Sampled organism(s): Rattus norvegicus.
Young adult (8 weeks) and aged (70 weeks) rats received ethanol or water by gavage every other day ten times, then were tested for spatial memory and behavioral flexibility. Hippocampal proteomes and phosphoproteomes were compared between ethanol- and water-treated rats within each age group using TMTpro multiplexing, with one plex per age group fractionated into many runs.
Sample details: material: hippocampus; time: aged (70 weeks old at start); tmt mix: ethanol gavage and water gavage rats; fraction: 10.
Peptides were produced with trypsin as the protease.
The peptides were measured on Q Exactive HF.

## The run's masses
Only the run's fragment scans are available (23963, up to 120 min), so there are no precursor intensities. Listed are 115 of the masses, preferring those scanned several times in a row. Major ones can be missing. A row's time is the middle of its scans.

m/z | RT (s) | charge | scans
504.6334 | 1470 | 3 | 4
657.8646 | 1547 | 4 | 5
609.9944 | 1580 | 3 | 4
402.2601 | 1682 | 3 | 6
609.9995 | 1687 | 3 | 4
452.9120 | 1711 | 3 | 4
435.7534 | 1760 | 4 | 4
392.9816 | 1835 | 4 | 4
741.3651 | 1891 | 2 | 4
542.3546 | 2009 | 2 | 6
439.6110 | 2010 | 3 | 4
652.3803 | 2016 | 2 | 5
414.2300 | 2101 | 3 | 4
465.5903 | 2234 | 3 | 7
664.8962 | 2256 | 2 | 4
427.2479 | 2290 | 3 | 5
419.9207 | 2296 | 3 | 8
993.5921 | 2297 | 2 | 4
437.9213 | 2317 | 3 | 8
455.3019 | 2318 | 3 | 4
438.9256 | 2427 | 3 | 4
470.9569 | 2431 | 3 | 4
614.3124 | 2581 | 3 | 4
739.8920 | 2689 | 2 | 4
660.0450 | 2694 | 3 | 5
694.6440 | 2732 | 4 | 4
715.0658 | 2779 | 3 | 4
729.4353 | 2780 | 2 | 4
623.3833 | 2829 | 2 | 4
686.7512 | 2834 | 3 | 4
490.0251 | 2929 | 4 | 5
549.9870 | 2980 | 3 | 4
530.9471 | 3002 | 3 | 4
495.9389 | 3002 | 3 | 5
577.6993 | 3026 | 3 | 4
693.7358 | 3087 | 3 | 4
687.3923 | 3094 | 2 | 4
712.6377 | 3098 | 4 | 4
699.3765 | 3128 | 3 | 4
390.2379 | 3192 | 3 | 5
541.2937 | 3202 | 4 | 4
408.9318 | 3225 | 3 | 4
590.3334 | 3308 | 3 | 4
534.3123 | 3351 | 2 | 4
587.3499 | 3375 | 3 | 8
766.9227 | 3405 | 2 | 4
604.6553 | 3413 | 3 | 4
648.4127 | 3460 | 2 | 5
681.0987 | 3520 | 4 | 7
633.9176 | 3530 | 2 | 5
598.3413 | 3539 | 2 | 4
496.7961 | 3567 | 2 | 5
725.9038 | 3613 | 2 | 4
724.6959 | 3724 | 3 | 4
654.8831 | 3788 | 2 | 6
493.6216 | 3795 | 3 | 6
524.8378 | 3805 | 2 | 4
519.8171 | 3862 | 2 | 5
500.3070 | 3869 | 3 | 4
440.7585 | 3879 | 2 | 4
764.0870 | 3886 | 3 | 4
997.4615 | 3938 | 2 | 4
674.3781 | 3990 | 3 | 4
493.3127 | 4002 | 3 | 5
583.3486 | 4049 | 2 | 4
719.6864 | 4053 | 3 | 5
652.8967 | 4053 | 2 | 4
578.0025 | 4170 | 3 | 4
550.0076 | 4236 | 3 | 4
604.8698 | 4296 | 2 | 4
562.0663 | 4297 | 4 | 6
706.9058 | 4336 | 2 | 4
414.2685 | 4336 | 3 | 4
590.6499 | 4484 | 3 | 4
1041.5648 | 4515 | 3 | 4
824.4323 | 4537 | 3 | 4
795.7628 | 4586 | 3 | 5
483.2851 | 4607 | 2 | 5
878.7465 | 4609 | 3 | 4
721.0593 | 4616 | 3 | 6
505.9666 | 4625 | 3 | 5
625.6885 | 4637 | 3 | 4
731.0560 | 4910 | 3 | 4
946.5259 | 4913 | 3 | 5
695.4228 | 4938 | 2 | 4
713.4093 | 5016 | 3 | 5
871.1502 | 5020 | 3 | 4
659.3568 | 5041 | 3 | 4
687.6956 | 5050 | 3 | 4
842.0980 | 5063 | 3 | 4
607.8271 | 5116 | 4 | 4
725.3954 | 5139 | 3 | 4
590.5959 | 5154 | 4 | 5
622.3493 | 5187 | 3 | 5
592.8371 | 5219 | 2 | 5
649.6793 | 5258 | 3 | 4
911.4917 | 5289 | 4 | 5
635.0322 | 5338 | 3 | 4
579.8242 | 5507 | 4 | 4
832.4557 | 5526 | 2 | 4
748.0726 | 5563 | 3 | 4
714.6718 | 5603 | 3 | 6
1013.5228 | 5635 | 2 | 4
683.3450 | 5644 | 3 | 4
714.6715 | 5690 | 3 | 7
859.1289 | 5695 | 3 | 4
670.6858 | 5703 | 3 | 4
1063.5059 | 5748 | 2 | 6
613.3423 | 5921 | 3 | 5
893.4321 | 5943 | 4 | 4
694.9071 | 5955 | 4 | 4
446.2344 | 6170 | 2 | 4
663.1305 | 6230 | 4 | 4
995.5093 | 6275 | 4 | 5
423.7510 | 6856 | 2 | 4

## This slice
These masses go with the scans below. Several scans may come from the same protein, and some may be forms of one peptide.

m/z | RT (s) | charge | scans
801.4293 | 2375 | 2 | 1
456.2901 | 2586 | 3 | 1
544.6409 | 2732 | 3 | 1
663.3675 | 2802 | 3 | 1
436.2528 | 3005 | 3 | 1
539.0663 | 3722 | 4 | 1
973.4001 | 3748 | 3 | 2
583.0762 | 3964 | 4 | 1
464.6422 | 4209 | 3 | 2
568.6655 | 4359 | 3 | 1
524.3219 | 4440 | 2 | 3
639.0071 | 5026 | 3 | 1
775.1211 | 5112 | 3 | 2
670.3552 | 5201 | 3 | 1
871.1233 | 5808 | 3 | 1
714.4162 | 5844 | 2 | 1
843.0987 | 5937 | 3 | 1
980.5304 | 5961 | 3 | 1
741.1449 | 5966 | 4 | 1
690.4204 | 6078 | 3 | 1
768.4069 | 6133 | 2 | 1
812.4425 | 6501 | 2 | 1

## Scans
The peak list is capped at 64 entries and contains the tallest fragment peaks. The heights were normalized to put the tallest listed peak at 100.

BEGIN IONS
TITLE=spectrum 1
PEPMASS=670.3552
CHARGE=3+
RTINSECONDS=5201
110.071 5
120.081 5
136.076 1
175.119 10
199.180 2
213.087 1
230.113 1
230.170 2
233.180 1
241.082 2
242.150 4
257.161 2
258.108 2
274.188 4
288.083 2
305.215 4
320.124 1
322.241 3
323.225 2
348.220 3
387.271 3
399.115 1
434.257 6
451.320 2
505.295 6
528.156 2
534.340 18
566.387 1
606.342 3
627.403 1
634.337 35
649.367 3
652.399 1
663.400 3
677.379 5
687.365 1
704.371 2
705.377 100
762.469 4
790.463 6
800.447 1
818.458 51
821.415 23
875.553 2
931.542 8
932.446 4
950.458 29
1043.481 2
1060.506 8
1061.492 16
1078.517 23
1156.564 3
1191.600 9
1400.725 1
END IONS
Interpreted peaks: 120.081 (F immonium), 175.119 (y1), 230.113 (internal QE-CO), 242.150 (internal LQ), 257.161 (y2-NH3), 258.108 (internal QE), 274.188 (y2), 288.083 (internal DGD), 305.215 (intact tag), 320.124 (internal GDF), 387.271 (y3), 434.257 (b1), 505.295 (b2), 534.340 (y4), 606.342 (a3), 634.337 (b3), 649.367 (y5), 677.379 (a4), 687.365 (b4-H2O), 705.377 (b4), 790.463 (a5), 800.447 (b5-H2O), 818.458 (b5), 821.415 (y7), 931.542 (b6), 932.446 (y8-H2O), 950.458 (y8), 1060.506 (y9-H2O), 1061.492 (y9-NH3), 1078.517 (y9), 1191.600 (y10)
First choice: [TMTpro]-EAEALLQEDGDFLVR, probability 99%
From: SHC-transforming protein 3 (Shc3, O70143)

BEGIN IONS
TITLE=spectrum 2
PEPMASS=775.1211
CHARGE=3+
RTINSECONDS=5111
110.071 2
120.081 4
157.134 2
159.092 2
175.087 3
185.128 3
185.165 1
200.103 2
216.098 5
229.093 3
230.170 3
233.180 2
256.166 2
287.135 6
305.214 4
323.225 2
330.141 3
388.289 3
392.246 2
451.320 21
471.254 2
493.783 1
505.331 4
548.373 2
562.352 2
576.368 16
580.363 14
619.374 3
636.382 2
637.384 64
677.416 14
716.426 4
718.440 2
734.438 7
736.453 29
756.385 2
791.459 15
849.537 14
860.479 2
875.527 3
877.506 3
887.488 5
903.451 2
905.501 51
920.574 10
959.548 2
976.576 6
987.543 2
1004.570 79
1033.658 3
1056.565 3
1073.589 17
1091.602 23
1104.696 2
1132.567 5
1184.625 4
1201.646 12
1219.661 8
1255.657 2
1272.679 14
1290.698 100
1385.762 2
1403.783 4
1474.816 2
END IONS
Interpreted peaks: 157.134 (internal LA-CO), 185.128 (internal LA), 200.103 (internal QA), 216.098 (internal SQ), 229.093 (internal GGN), 256.166 (internal ALA), 287.135 (internal SQA), 305.214 (intact tag), 330.141 (internal TGGN), 392.246 (b1), 451.320 (y1), 505.331 (b2), 548.373 (a3), 562.352 (y2-H2O), 576.368 (b3), 580.363 (y2), 619.374 (y3-H2O), 637.384 (y3), 677.416 (b4), 716.426 (b5-H2O), 718.440 (y4-H2O), 734.438 (b5), 736.453 (y4), 791.459 (b6), 849.537 (y5), 877.506 (a7), 887.488 (b7-H2O), 905.501 (b7), 920.574 (y6), 976.576 (a8), 987.543 (b8-NH3), 1004.570 (b8), 1033.658 (y7), 1073.589 (b9-H2O), 1091.602 (b9), 1104.696 (y8), 1201.646 (b10-H2O), 1219.661 (b10), 1272.679 (b11-H2O), 1290.698 (b11), 1385.762 (b12-H2O), 1403.783 (b12), 1474.816 (b13)
First choice: [TMTpro]-SLATGGNVSQALALVGEK[TMTpro], probability 99%
From: VPS8 subunit of CORVET complex (Vps8, A0A8I5XWN5)

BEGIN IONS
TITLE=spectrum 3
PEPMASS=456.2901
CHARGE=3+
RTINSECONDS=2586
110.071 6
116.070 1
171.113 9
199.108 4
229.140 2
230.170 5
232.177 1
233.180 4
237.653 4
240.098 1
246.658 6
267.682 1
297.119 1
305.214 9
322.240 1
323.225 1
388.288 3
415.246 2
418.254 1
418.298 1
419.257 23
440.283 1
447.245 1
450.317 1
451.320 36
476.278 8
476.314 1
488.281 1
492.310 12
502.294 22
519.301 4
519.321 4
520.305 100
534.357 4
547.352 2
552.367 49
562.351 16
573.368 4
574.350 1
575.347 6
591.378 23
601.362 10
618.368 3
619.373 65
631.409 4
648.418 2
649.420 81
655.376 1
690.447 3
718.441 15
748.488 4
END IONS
Interpreted peaks: 171.113 (internal PT-CO), 199.108 (internal PT), 267.682 (y2-H2O(2+)), 305.214 (intact tag), 419.257 (b1), 451.320 (y1), 492.310 (a2), 502.294 (b2-H2O), 520.305 (b2), 534.357 (y2-H2O), 552.367 (y2), 591.378 (a3), 601.362 (b3-H2O), 619.373 (b3), 631.409 (y3-H2O), 649.420 (y3), 690.447 (a4), 718.441 (b4), 748.488 (y4)
First choice: [TMTpro]-NTVVPTK[TMTpro], probability 99%
From: Endoplasmic reticulum chaperone BiP (Hspa5, P06761)

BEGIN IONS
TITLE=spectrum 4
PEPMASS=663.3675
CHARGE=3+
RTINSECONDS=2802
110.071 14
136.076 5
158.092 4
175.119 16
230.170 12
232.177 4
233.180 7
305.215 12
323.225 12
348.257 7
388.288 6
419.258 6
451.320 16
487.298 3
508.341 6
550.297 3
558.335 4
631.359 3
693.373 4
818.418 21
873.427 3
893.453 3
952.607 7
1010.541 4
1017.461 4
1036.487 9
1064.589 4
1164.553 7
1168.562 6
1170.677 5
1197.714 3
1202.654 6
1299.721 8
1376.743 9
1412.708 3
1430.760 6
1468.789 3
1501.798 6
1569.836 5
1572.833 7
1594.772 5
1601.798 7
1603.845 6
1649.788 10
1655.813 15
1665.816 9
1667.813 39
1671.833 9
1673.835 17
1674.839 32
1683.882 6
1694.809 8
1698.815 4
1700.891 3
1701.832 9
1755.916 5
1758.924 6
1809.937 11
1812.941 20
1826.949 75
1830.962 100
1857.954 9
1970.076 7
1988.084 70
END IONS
Interpreted peaks: 158.092 (y1-NH3), 175.119 (y1), 305.215 (intact tag), 419.258 (b1), 487.298 (y4), 558.335 (y5), 818.418 (y7), 952.607 (b3), 1036.487 (y8), 1170.677 (b4), 1299.721 (b5), 1430.760 (b6), 1468.789 (y9), 1501.798 (b7), 1569.836 (y10), 1572.833 (b8), 1700.891 (b9), 1988.084 (precursor)
First choice: [TMTpro]-NTK[TMTpro]W[Dioxidation]EMAAQLR, probability 90%
From: Neurofilament heavy polypeptide (Nefh, P16884)

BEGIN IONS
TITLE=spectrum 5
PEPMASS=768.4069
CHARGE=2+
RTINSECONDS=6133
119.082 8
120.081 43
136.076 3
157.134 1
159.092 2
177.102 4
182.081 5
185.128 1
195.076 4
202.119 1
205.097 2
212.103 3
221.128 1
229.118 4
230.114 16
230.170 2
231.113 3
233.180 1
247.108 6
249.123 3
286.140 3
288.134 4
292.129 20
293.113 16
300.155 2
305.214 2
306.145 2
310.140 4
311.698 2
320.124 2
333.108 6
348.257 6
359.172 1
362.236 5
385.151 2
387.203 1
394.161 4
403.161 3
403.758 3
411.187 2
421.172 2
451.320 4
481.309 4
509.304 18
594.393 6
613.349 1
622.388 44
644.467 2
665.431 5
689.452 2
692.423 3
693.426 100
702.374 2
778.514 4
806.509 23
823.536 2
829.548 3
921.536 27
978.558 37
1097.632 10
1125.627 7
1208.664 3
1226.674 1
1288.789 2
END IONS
Interpreted peaks: 120.081 (F immonium), 136.076 (Y immonium), 157.134 (internal LA-CO), 177.102 (internal GF-CO), 182.081 (y1), 185.128 (internal LA), 202.119 (internal TQ-CO), 205.097 (internal GF), 212.103 (internal TQ-H2O), 221.128 (internal FT-CO), 229.118 (internal ID), 230.114 (internal TQ), 231.113 (internal FT-H2O), 249.123 (internal FT), 286.140 (internal IDG), 288.134 (internal GFT-H2O), 292.129 (y2-H2O), 293.113 (y2-NH3), 300.155 (internal AID), 305.214 (intact tag), 306.145 (internal GFT), 310.140 (y2), 320.124 (internal DGF), 362.236 (b1), 394.161 (y3-NH3), 411.187 (y3), 421.172 (internal DGFT), 481.309 (a2), 509.304 (b2), 594.393 (a3), 622.388 (b3), 665.431 (a4), 693.426 (b4), 778.514 (a5), 806.509 (b5), 921.536 (b6), 978.558 (b7), 1097.632 (a8), 1125.627 (b8), 1208.664 (b9-H2O), 1226.674 (b9)
First choice: [TMTpro]-GFLAIDGFTQY, probability 99%
From: Inactive phospholipase C-like protein 1 (Plcl1, Q62688)

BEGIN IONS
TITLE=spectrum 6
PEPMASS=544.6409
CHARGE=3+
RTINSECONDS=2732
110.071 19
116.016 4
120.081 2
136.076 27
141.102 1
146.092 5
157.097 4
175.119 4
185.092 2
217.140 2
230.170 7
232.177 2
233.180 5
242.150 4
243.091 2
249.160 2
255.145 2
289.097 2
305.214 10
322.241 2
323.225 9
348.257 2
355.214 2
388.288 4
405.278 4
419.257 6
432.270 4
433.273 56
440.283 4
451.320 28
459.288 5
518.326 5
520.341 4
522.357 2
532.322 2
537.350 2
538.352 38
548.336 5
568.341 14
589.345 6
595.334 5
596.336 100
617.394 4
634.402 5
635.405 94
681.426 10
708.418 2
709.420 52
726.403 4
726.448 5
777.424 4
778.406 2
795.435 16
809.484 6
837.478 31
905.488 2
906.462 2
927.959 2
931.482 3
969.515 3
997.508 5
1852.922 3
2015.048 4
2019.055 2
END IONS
Interpreted peaks: 136.076 (Y immonium), 157.097 (internal PS-CO), 185.092 (internal PS), 242.150 (internal LQ), 289.097 (internal QC[Carbamidomethyl]), 305.214 (intact tag), 405.278 (a1), 433.273 (b1), 451.320 (y1), 520.341 (y2-H2O), 538.352 (y2), 568.341 (a2), 596.336 (b2), 617.394 (y3-H2O), 635.405 (y3), 681.426 (a3), 709.420 (b3), 777.424 (y4-H2O), 778.406 (y4-NH3), 795.435 (y4), 809.484 (a4), 837.478 (b4), 905.488 (y5-H2O), 906.462 (y5-NH3), 969.515 (a5), 997.508 (b5)
First choice: [TMTpro]-QYLQC[Carbamidomethyl]PSK[TMTpro], probability 99%
From: SHC-transforming protein 3 (Shc3, O70143)

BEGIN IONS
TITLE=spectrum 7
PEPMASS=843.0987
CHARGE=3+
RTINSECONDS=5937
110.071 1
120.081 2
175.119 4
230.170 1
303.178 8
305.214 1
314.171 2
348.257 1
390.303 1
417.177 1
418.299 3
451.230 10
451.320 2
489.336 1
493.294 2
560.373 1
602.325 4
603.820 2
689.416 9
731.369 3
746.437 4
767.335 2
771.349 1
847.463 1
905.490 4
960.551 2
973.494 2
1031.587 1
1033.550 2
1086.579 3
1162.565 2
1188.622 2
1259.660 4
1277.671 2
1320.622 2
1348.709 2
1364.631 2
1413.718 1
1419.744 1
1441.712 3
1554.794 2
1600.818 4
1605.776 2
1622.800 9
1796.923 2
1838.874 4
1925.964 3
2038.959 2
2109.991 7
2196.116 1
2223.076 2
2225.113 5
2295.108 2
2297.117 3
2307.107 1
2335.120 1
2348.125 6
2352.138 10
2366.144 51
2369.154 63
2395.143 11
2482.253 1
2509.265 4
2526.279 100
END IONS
Interpreted peaks: 175.119 (y1), 303.178 (y2), 305.214 (intact tag), 390.303 (a1), 418.299 (b1), 489.336 (b2), 560.373 (b3), 602.325 (y5), 689.416 (b4), 731.369 (y6), 905.490 (b6), 973.494 (y8), 1033.550 (b7), 1086.579 (y9), 1364.631 (y12-NH3), 1413.718 (a11), 1441.712 (b11), 1554.794 (b12), 1605.776 (y14-NH3), 1622.800 (y14), 1796.923 (b14), 1838.874 (y16), 1925.964 (b15), 2038.959 (y18), 2109.991 (y19), 2225.113 (b18)
First choice: [TMTpro]-IAAETDQIGSEIIEELGEQR and a sodium ion in place of a proton (+21.982 Da), position not fixed by the fragments, probability 90%
From: Vesicle transport through interaction with t-SNAREs homolog 1B (Vti1b, P58200)

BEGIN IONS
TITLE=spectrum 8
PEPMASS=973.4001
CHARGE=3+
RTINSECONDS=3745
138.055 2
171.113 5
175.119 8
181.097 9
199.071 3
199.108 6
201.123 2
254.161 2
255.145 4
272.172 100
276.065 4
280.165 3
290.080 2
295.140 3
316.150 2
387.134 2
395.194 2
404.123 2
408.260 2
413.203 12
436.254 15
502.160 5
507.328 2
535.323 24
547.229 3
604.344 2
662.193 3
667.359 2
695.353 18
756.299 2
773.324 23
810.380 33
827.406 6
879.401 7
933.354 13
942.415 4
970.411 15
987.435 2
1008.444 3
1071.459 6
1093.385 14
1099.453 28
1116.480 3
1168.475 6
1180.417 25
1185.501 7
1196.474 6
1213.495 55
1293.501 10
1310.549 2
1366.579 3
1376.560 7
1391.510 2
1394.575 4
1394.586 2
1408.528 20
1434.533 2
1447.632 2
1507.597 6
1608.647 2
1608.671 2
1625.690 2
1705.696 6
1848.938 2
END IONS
Interpreted peaks: 171.113 (internal PT-CO), 175.119 (y1), 181.097 (internal PT-H2O), 199.108 (internal PT), 201.123 (internal TV), 254.161 (y2-H2O), 255.145 (y2-NH3), 272.172 (y2), 276.065 (internal C[Carbamidomethyl]D), 290.080 (internal C[Carbamidomethyl]E), 316.150 (internal TVD), 387.134 (internal C[Carbamidomethyl]PE), 404.123 (internal C[Carbamidomethyl]EN), 408.260 (a1), 413.203 (internal PTVD), 436.254 (b1), 502.160 (internal PEC[Carbamidomethyl]D), 507.328 (a2), 535.323 (b2), 547.229 (y4), 667.359 (a3), 695.353 (b3), 756.299 (y6-NH3), 773.324 (y6), 810.380 (b4), 933.354 (y7), 942.415 (a5), 970.411 (b5), 1071.459 (a6), 1093.385 (y8), 1099.453 (b6), 1180.417 (y9), 1185.501 (a7), 1196.474 (b7-NH3), 1213.495 (b7), 1293.501 (y10), 1310.549 (b8), 1391.510 (y11-NH3), 1394.575 (b9-NH3), 1408.528 (y11), 1507.597 (y12), 1608.647 (y13), 1608.671 (b11-NH3), 1625.690 (b11), 1705.696 (y14)
First choice: [TMTpro]-MVC[Carbamidomethyl]DC[Carbamidomethyl]ENPTVDLSC[Carbamidomethyl]C[Carbamidomethyl]PEC[Carbamidomethyl]DPR, probability 99%
From: Protein kinase C-binding protein NELL2 (Nell2, Q62918)

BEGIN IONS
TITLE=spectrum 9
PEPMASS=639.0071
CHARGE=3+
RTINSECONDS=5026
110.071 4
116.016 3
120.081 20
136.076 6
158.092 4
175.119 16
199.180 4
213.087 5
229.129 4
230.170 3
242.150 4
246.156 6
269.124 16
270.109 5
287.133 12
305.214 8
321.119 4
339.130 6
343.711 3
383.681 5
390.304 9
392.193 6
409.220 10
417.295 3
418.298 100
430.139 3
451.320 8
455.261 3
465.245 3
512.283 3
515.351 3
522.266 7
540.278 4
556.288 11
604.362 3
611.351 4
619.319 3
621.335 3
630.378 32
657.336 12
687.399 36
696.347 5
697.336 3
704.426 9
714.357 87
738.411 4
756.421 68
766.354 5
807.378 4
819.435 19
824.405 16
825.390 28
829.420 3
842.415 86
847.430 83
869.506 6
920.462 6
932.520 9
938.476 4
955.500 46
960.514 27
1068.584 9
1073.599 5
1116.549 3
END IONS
Interpreted peaks: 120.081 (F immonium), 136.076 (Y immonium), 158.092 (y1-NH3), 175.119 (y1), 213.087 (internal PD), 229.129 (y2-NH3), 242.150 (internal LQ), 246.156 (y2), 269.124 (internal QGT-H2O), 270.109 (internal PDG), 287.133 (internal QGT), 305.214 (intact tag), 390.304 (a1), 392.193 (y3-NH3), 409.220 (y3), 418.298 (b1), 430.139 (internal PDGC[Carbamidomethyl]), 515.351 (b2), 556.288 (y4), 630.378 (b3), 657.336 (y5), 687.399 (b4), 696.347 (y6-H2O), 697.336 (y6-NH3), 714.357 (y6), 819.435 (a5), 824.405 (y7-H2O), 825.390 (y7-NH3), 829.420 (b5-H2O), 842.415 (y7), 847.430 (b5), 932.520 (a6), 938.476 (y8-NH3), 955.500 (y8), 960.514 (b6), 1068.584 (y9), 1073.599 (b7)
First choice: [TMTpro]-LPDGC[Carbamidomethyl]LLQGTFYAR, probability 99%
From: UBX domain protein 6 (Ubxn6, A0A0G2K012)

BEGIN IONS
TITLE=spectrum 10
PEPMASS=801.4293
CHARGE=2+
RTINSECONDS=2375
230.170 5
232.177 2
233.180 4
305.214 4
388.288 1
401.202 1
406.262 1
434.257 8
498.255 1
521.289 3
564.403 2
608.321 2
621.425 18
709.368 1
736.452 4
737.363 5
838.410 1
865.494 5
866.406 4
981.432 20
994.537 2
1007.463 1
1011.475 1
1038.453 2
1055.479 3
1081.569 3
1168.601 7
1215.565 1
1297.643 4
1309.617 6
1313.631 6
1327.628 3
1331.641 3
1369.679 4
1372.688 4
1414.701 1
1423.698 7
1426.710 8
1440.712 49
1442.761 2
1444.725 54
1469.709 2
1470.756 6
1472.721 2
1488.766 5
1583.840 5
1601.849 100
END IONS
Interpreted peaks: 305.214 (intact tag), 406.262 (a1), 434.257 (b1), 521.289 (b2), 564.403 (y2), 608.321 (b3), 621.425 (y3), 709.368 (a4), 736.452 (y4), 737.363 (b4), 838.410 (a5), 865.494 (y5), 866.406 (b5), 981.432 (b6), 994.537 (y6), 1038.453 (b7), 1081.569 (y7), 1168.601 (y8), 1442.761 (a8), 1470.756 (b8), 1601.849 (precursor)
First choice: [TMTpro]-ESSEEN[Deamidated]GK[TMTpro]L, probability 99%
From: Inactive phospholipase C-like protein 1 (Plcl1, Q62688)

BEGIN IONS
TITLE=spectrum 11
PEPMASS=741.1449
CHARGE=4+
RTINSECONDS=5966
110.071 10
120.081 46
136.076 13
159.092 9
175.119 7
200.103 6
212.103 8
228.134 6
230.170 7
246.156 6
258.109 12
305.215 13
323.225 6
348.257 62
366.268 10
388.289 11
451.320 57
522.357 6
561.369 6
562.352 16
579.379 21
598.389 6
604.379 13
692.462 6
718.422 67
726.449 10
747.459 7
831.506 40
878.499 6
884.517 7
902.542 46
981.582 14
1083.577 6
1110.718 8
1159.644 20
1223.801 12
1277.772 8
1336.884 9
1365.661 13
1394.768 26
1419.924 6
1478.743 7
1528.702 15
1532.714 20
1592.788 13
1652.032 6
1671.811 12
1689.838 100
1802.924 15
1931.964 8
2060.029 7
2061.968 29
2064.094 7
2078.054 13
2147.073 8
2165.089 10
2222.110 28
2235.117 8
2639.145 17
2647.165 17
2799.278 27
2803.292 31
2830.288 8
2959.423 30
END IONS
Interpreted peaks: 120.081 (F immonium), 159.092 (W immonium), 200.103 (internal AQ), 212.103 (internal PN), 228.134 (internal LN), 258.109 (internal QE), 305.215 (intact tag), 451.320 (y1), 561.369 (y2-H2O), 562.352 (y2-NH3), 579.379 (y2), 604.379 (b2), 718.422 (b3), 726.449 (y3), 831.506 (b4), 884.517 (y5), 902.542 (b5), 1159.644 (b7), 1365.661 (y9), 1478.743 (y10), 1592.788 (y11), 1689.838 (y12), 1802.924 (y13), 1931.964 (y14), 2060.029 (y15), 2078.054 (b15), 2147.073 (b16-H2O), 2165.089 (b16)
First choice: [TMTpro]-WLNLAQELPNITNEDSAFQK[TMTpro], carrying a sodium ion in place of a proton (+21.982 Da) at an undetermined site, probability 90%
From: Regulator of microtubule dynamics protein 3 (Rmdn3, Q66H15)

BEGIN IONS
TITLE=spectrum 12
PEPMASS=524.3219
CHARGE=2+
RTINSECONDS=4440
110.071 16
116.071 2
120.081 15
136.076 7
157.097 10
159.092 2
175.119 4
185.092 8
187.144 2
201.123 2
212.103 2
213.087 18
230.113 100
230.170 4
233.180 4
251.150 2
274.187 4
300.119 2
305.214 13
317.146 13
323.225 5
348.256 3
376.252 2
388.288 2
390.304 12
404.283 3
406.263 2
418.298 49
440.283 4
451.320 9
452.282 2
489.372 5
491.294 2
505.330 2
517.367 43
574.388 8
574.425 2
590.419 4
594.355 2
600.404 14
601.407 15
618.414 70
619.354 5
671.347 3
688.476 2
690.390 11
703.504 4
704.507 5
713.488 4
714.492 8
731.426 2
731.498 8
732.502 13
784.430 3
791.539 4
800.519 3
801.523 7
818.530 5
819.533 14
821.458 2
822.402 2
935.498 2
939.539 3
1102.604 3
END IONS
Interpreted peaks: 157.097 (internal SP-CO), 185.092 (internal SP), 201.123 (internal VT), 212.103 (y2-H2O), 213.087 (y2-NH3), 230.113 (y2), 300.119 (y3-NH3), 305.214 (intact tag), 317.146 (y3), 390.304 (a1), 418.298 (b1), 489.372 (a2), 517.367 (b2), 590.419 (a3), 600.404 (b3-H2O), 618.414 (b3), 703.504 (a4), 713.488 (b4-H2O), 731.498 (b4), 800.519 (b5-H2O), 818.530 (b5)
First choice: [TMTpro]-LVTISPN, probability 95%
From: DENN domain-containing protein 5A (Dennd5a, G3V7Q0)

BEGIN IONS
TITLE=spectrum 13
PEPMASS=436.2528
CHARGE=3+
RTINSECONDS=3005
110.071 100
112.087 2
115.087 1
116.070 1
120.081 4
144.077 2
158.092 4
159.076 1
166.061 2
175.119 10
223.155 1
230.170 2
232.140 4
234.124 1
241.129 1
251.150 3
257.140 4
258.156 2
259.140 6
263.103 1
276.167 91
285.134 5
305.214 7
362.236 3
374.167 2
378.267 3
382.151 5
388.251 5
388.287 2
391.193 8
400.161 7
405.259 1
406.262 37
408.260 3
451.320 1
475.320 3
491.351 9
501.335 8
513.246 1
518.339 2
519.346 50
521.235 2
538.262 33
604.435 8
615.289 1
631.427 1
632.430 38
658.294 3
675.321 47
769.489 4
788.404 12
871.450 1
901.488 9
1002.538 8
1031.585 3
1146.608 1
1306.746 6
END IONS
Interpreted peaks: 110.071 (H immonium), 112.087 (R-NH3 immonium), 120.081 (F immonium), 158.092 (y1-NH3), 175.119 (y1), 223.155 (internal LH-CO), 251.150 (internal LH), 257.140 (internal HF-CO), 258.156 (y2-H2O), 259.140 (y2-NH3), 263.103 (internal FD), 276.167 (y2), 285.134 (internal HF), 305.214 (intact tag), 374.167 (y3-NH3), 378.267 (a1), 391.193 (y3), 400.161 (internal HFD), 406.262 (b1), 491.351 (a2), 501.335 (b2-H2O), 513.246 (internal LHFD), 519.346 (b2), 521.235 (y4-NH3), 538.262 (y4), 604.435 (a3), 632.430 (b3), 658.294 (y5-NH3), 675.321 (y5), 769.489 (b4), 788.404 (y6), 901.488 (y7), 1031.585 (b6), 1306.746 (precursor)
First choice: [TMTpro]-TLLHFDTR, probability 99%
From: VPS8 subunit of CORVET complex (Vps8, A0A8I5XWN5)

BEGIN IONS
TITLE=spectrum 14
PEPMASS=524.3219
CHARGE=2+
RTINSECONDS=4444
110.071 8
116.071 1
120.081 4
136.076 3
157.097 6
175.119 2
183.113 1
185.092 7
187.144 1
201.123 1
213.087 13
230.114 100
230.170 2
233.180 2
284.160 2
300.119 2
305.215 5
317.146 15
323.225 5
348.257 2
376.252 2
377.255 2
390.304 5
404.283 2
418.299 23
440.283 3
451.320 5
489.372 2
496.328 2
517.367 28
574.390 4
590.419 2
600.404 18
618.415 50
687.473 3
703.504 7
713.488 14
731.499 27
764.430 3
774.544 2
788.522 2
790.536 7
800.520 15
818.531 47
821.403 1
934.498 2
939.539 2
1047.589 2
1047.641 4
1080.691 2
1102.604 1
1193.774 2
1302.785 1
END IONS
Same precursor as scan 12 and at about the same time. The peaks in common include scan 12's b1, b2, b3, b4, b5, y2 and y3.
Interpreted peaks: 157.097 (internal SP-CO), 183.113 (internal VT-H2O), 185.092 (internal SP), 201.123 (internal VT), 213.087 (y2-NH3), 230.114 (y2), 300.119 (y3-NH3), 305.215 (intact tag), 317.146 (y3), 390.304 (a1), 418.299 (b1), 489.372 (a2), 517.367 (b2), 590.419 (a3), 600.404 (b3-H2O), 618.415 (b3), 703.504 (a4), 713.488 (b4-H2O), 731.499 (b4), 790.536 (a5), 800.520 (b5-H2O), 818.531 (b5), 1047.641 (precursor)
First choice: [TMTpro]-LVTISPN, probability 95%
From: DENN domain-containing protein 5A (Dennd5a, G3V7Q0)

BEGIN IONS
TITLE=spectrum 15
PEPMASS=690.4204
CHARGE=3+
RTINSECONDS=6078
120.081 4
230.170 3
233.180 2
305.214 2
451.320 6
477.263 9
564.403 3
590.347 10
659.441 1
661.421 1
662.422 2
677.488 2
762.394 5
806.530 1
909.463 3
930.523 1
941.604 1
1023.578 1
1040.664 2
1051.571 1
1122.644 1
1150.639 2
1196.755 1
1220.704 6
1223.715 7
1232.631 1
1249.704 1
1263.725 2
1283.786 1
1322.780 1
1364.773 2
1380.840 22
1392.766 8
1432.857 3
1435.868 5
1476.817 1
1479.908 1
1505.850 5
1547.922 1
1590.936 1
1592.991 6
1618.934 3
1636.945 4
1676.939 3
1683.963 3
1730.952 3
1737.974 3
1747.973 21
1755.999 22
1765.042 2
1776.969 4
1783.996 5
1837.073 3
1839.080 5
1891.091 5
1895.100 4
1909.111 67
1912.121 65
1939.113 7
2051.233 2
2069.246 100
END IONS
Interpreted peaks: no ion series assigned
First choice: unassigned

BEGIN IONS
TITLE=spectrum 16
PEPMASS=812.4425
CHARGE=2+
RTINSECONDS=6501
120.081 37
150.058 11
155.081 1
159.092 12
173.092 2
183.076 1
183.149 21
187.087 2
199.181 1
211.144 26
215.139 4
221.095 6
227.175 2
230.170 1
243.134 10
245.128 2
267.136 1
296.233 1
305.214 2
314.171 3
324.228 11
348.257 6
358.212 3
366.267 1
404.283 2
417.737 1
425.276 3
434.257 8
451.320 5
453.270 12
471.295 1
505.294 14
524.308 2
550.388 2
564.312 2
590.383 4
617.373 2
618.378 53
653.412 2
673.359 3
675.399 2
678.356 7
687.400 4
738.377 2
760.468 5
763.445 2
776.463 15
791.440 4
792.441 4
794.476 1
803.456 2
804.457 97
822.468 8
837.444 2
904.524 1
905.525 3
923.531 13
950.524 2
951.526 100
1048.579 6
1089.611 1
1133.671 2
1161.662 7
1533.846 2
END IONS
Interpreted peaks: 120.081 (F immonium), 150.058 (y1), 159.092 (W immonium), 183.149 (internal PL-CO), 199.181 (internal LL-CO), 211.144 (internal PL), 215.139 (internal LE-CO), 221.095 (y2), 227.175 (internal LL), 243.134 (internal LE), 245.128 (internal FP), 305.214 (intact tag), 314.171 (internal LEA), 324.228 (internal PLL), 358.212 (internal FPL), 434.257 (b1), 453.270 (internal PLLE), 471.295 (internal FPLL), 505.294 (b2), 524.308 (internal PLLEA), 590.383 (a3), 618.378 (b3), 673.359 (y6), 776.463 (a4), 804.457 (b4), 923.531 (a5), 951.526 (b5), 1048.579 (b6), 1133.671 (a7), 1161.662 (b7)
First choice: [TMTpro]-EALWFPLLEAM, probability 99%
From: VPS8 subunit of CORVET complex (Vps8, A0A8I5XWN5)

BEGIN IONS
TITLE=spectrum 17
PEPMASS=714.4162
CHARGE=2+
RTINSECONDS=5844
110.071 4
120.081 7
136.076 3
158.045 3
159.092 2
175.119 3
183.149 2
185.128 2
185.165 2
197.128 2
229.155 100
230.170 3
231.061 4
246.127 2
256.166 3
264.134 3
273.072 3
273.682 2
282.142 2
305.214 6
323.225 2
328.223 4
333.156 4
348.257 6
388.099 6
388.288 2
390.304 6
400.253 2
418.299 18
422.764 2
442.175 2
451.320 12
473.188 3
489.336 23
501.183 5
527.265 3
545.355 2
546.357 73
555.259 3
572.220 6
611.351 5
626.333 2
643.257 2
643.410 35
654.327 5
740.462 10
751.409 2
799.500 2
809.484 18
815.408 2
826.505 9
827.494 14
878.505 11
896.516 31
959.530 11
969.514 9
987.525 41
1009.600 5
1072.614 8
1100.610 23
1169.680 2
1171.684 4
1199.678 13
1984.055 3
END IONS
Interpreted peaks: 197.128 (internal VP), 229.155 (y2), 305.214 (intact tag), 328.223 (y3), 390.304 (a1), 418.299 (b1), 442.175 (internal PPSC[Carbamidomethyl]), 489.336 (b2), 546.357 (b3), 555.259 (internal PPSC[Carbamidomethyl]I), 643.410 (b4), 654.327 (internal PPSC[Carbamidomethyl]IV), 740.462 (b5), 799.500 (a6), 809.484 (b6-H2O), 827.494 (b6), 959.530 (a7), 969.514 (b7-H2O), 987.525 (b7), 1072.614 (a8), 1100.610 (b8), 1171.684 (a9), 1199.678 (b9)
First choice: [TMTpro]-LAGPPSC[Carbamidomethyl]IVPL, probability 99%
From: Serine/threonine-protein kinase PAK 5 (Pak5, D4A280)

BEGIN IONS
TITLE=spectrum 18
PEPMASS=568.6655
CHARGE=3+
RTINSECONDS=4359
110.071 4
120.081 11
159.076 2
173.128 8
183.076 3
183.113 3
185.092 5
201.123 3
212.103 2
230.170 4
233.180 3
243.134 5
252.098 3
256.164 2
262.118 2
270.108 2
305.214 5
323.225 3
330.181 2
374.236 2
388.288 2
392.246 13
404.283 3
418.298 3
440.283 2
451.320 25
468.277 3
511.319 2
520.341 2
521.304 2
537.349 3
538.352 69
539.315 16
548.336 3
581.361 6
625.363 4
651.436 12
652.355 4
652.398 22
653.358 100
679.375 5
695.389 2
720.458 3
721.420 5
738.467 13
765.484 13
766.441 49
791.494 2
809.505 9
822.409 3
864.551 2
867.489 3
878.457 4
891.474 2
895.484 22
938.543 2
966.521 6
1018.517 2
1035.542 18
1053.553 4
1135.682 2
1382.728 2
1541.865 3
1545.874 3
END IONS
Interpreted peaks: 120.081 (F immonium), 159.076 (internal AS), 173.128 (internal SL-CO), 183.113 (internal SL-H2O), 201.123 (internal SL), 243.134 (internal LE), 262.118 (internal FN), 305.214 (intact tag), 392.246 (b1), 451.320 (y1), 511.319 (a2), 520.341 (y2-H2O), 521.304 (b2-H2O), 538.352 (y2), 539.315 (b2), 625.363 (a3), 651.436 (y3), 653.358 (b3), 720.458 (y4-H2O), 738.467 (y4), 766.441 (b4), 791.494 (y5-H2O), 809.505 (y5), 867.489 (a5), 878.457 (b5-NH3), 895.484 (b5), 938.543 (y6), 966.521 (b6), 1035.542 (b7-H2O), 1053.553 (b7)
First choice: [TMTpro]-SFNLEASLSK[TMTpro], probability 99%
From: VPS8 subunit of CORVET complex (Vps8, A0A8I5XWN5)

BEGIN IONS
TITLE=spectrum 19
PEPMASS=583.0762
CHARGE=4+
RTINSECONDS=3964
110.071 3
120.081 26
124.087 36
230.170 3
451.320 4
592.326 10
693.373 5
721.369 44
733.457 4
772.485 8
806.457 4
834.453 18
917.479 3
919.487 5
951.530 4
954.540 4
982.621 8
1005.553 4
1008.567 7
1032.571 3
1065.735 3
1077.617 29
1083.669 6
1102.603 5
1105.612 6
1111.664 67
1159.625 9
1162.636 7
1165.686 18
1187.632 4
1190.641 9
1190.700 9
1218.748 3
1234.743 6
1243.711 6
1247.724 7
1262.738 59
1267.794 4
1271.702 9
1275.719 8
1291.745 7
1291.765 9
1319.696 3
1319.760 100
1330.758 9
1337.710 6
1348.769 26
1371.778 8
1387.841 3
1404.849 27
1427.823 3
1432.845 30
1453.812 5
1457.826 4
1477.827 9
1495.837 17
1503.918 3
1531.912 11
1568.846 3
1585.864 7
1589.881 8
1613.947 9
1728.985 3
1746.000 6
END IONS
Interpreted peaks: 120.081 (F immonium), 451.320 (y1), 592.326 (b3), 693.373 (a4), 721.369 (b4), 733.457 (y4), 806.457 (a5), 834.453 (b5), 1077.617 (y7), 1190.700 (y8), 1291.745 (y9), 1330.758 (y10-H2O), 1348.769 (y10), 1477.827 (y11-H2O), 1495.837 (y11)
First choice: [TMTpro]-TGEEIFGTIGMRPNAK[TMTpro], probability 99%
From: Protein arginine N-methyltransferase 1 (Prmt1, Q63009)

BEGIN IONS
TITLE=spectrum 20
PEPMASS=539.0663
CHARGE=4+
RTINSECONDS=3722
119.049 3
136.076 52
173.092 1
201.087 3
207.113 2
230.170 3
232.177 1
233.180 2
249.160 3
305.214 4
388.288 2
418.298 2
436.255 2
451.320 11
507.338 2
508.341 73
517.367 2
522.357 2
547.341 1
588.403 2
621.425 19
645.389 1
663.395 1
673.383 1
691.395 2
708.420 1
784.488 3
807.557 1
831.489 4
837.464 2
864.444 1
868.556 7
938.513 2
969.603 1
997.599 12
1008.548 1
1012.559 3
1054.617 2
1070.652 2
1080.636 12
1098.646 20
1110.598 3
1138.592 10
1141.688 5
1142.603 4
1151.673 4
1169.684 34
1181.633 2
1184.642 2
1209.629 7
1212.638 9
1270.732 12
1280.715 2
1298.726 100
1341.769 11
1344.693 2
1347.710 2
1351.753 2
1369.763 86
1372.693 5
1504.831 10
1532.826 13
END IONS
Interpreted peaks: 136.076 (Y immonium), 173.092 (internal TA), 201.087 (internal AE), 305.214 (intact tag), 436.255 (b1), 451.320 (y1), 508.341 (y2), 621.425 (y3), 645.389 (internal K[TMTpro]ET-H2O), 663.395 (internal K[TMTpro]ET), 784.488 (y4), 868.556 (b2), 969.603 (a3), 997.599 (b3), 1070.652 (a4), 1080.636 (b4-H2O), 1098.646 (b4), 1141.688 (a5), 1151.673 (b5-H2O), 1169.684 (b5), 1270.732 (a6), 1280.715 (b6-H2O), 1298.726 (b6), 1341.769 (a7), 1351.753 (b7-H2O), 1369.763 (b7), 1504.831 (a8), 1532.826 (b8)
First choice: [TMTpro]-MK[TMTpro]ETAEAYLGK[TMTpro], probability 99%
From: Endoplasmic reticulum chaperone BiP (Hspa5, P06761)

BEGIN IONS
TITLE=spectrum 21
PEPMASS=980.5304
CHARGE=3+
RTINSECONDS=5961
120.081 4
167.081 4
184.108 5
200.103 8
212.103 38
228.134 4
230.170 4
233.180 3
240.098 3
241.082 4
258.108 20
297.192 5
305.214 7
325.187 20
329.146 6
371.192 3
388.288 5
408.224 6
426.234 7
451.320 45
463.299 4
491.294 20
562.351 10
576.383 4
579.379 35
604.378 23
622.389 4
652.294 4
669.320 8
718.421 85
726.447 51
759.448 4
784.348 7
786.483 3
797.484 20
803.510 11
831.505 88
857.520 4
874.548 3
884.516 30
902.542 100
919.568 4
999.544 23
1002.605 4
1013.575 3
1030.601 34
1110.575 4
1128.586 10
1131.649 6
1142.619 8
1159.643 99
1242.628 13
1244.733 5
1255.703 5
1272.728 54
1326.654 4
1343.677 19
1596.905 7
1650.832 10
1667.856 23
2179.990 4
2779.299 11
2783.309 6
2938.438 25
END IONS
Compared with scan 11, this peptide measures about 21.98 Da lighter. Shared peaks include scan 11's b3, b4, b5, b7, y1, y2, y3 and y5. Shifted by that mass: scan 11's y9 to 1343.677, y12 to 1667.856.
Interpreted peaks: 120.081 (F immonium), 184.108 (internal PN-CO), 200.103 (internal AQ), 212.103 (internal PN), 228.134 (internal LN), 240.098 (internal QE-H2O), 258.108 (internal QE), 305.214 (intact tag), 325.187 (internal LPN), 329.146 (internal AQE), 371.192 (internal QEL), 426.234 (internal PNIT), 451.320 (y1), 463.299 (a1), 491.294 (b1), 562.351 (y2-NH3), 576.383 (a2), 579.379 (y2), 604.378 (b2), 669.320 (internal PNITNE), 718.421 (b3), 726.447 (y3), 797.484 (y4), 803.510 (a4), 831.505 (b4), 874.548 (a5), 884.516 (y5), 902.542 (b5), 999.544 (y6), 1002.605 (a6), 1013.575 (b6-NH3), 1030.601 (b6), 1110.575 (y7-H2O), 1128.586 (y7), 1131.649 (a7), 1142.619 (b7-NH3), 1159.643 (b7), 1242.628 (y8), 1244.733 (a8), 1255.703 (b8-NH3), 1272.728 (b8), 1326.654 (y9-NH3), 1343.677 (y9), 1596.905 (b11), 1650.832 (y12-NH3), 1667.856 (y12)
First choice: [TMTpro]-WLNLAQELPNITNEDSAFQK[TMTpro], probability 99%
From: Regulator of microtubule dynamics protein 3 (Rmdn3, Q66H15)

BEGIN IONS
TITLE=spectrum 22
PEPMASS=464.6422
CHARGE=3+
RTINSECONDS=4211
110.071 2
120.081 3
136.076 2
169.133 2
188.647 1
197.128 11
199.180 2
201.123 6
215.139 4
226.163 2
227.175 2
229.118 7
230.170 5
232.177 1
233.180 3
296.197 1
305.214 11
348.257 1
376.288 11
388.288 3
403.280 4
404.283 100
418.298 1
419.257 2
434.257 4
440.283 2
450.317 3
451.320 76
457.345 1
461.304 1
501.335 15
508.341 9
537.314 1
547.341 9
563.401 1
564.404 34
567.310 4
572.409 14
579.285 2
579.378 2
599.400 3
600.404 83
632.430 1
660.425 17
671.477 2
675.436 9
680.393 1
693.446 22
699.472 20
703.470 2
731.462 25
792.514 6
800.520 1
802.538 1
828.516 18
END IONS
Interpreted peaks: 169.133 (internal PV-CO), 197.128 (internal PV), 201.123 (internal VE-CO), 226.163 (y1(2+)), 229.118 (internal VE), 296.197 (internal PVV), 305.214 (intact tag), 376.288 (a1), 404.283 (b1), 451.320 (y1), 501.335 (b2), 564.404 (y2), 572.409 (a3), 600.404 (b3), 671.477 (a4), 675.436 (y3-H2O), 693.446 (y3), 699.472 (b4), 792.514 (y4), 800.520 (a5), 828.516 (b5)
First choice: [TMTpro]-VPVVEIK[TMTpro], probability 99%
From: Vacuolar protein sorting 13 homolog C (Vps13c, A0A8I5ZMR7)

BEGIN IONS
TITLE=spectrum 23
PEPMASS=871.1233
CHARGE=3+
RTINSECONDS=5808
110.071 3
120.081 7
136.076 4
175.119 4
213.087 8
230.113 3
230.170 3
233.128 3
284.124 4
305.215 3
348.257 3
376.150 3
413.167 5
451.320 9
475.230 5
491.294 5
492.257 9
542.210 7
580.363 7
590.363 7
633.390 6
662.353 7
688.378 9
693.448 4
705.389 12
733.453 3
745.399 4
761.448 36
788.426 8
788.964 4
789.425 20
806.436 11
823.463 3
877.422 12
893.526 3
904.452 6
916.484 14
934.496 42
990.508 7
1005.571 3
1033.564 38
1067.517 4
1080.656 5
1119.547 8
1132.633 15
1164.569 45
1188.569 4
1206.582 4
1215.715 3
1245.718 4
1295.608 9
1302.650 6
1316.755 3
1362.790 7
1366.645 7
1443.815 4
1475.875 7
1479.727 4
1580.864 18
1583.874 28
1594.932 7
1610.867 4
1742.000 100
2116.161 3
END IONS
Interpreted peaks: 136.076 (Y immonium), 175.119 (y1), 230.113 (internal TQ), 305.215 (intact tag), 376.150 (internal PYD), 475.230 (y4-NH3), 491.294 (b1), 492.257 (y4), 590.363 (b2), 688.378 (y6), 705.389 (b3), 788.426 (b4-H2O), 789.425 (y7), 806.436 (b4), 904.452 (y8), 916.484 (b5-H2O), 934.496 (b5), 1005.571 (a6), 1033.564 (b6), 1067.517 (y9), 1132.633 (b7), 1164.569 (y10), 1245.718 (b8), 1295.608 (y11), 1316.755 (b9), 1366.645 (y12), 1479.727 (y13)
First choice: [TMTpro]-WVDTQVVLAMPYDTPVPGYR, probability 99%
From: Glycogen phosphorylase, muscle form (Pygm, P09812)

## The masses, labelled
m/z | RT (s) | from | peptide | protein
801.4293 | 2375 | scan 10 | [TMTpro]-ESSEEN[Deamidated]GK[TMTpro]L | Plcl1
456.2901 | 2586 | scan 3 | [TMTpro]-NTVVPTK[TMTpro] | Hspa5
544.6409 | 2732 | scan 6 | [TMTpro]-QYLQC[Carbamidomethyl]PSK[TMTpro] | Shc3
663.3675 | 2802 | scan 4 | [TMTpro]-NTK[TMTpro]W[Dioxidation]EMAAQLR | Nefh
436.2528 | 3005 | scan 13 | [TMTpro]-TLLHFDTR | Vps8
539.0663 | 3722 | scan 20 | [TMTpro]-MK[TMTpro]ETAEAYLGK[TMTpro] | Hspa5
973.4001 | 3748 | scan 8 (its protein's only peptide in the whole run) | [TMTpro]-MVC[Carbamidomethyl]DC[Carbamidomethyl]ENPTVDLSC[Carbamidomethyl]C[Carbamidomethyl]PEC[Carbamidomethyl]DPR | Nell2 (rests on one peptide)
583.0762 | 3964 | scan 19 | [TMTpro]-TGEEIFGTIGMRPNAK[TMTpro] | Prmt1
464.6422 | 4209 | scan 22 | [TMTpro]-VPVVEIK[TMTpro] | Vps13c
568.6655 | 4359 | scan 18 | [TMTpro]-SFNLEASLSK[TMTpro] | Vps8
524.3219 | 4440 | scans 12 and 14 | [TMTpro]-LVTISPN | Dennd5a
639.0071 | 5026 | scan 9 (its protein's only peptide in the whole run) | [TMTpro]-LPDGC[Carbamidomethyl]LLQGTFYAR | Ubxn6 (rests on one peptide)
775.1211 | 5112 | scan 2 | [TMTpro]-SLATGGNVSQALALVGEK[TMTpro] | Vps8
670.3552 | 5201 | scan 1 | [TMTpro]-EAEALLQEDGDFLVR | Shc3
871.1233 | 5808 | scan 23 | [TMTpro]-WVDTQVVLAMPYDTPVPGYR | Pygm
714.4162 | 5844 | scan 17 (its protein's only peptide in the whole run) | [TMTpro]-LAGPPSC[Carbamidomethyl]IVPL | Pak5 (rests on one peptide)
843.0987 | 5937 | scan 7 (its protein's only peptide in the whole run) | [TMTpro]-IAAETDQIGSEIIEELGEQR + a sodium ion in place of a proton (+21.982 Da) (site open) | Vti1b (rests on one peptide)
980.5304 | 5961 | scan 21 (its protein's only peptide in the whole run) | [TMTpro]-WLNLAQELPNITNEDSAFQK[TMTpro] | Rmdn3 (rests on one peptide)
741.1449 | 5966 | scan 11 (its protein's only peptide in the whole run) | [TMTpro]-WLNLAQELPNITNEDSAFQK[TMTpro] and a sodium ion in place of a proton (+21.982 Da), position not fixed by the fragments | Rmdn3 (rests on one peptide)
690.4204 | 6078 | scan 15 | unknown | -
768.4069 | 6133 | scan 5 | [TMTpro]-GFLAIDGFTQY | Plcl1
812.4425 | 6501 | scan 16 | [TMTpro]-EALWFPLLEAM | Vps8

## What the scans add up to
- Scans 1 and 6: 2 peptides of SHC-transforming protein 3 (Shc3, O70143). These scans cover residues 307-314 and 508-522 of its 594 residues.
- Scans 2, 13, 16 and 18: 4 peptides of VPS8 subunit of CORVET complex (Vps8, A0A8I5XWN5). These scans cover residues 26-35, 452-469, 777-784 and 1138-1148 of its 1431 residues.
- Scans 3 and 20: 2 peptides of Endoplasmic reticulum chaperone BiP (Hspa5, P06761). These scans cover residues 153-163 and 440-446 of its 654 residues.
- Scans 5 and 10: 2 peptides of Inactive phospholipase C-like protein 1 (Plcl1, Q62688). These scans cover residues 371-381 and 1088-1096 of its 1096 residues.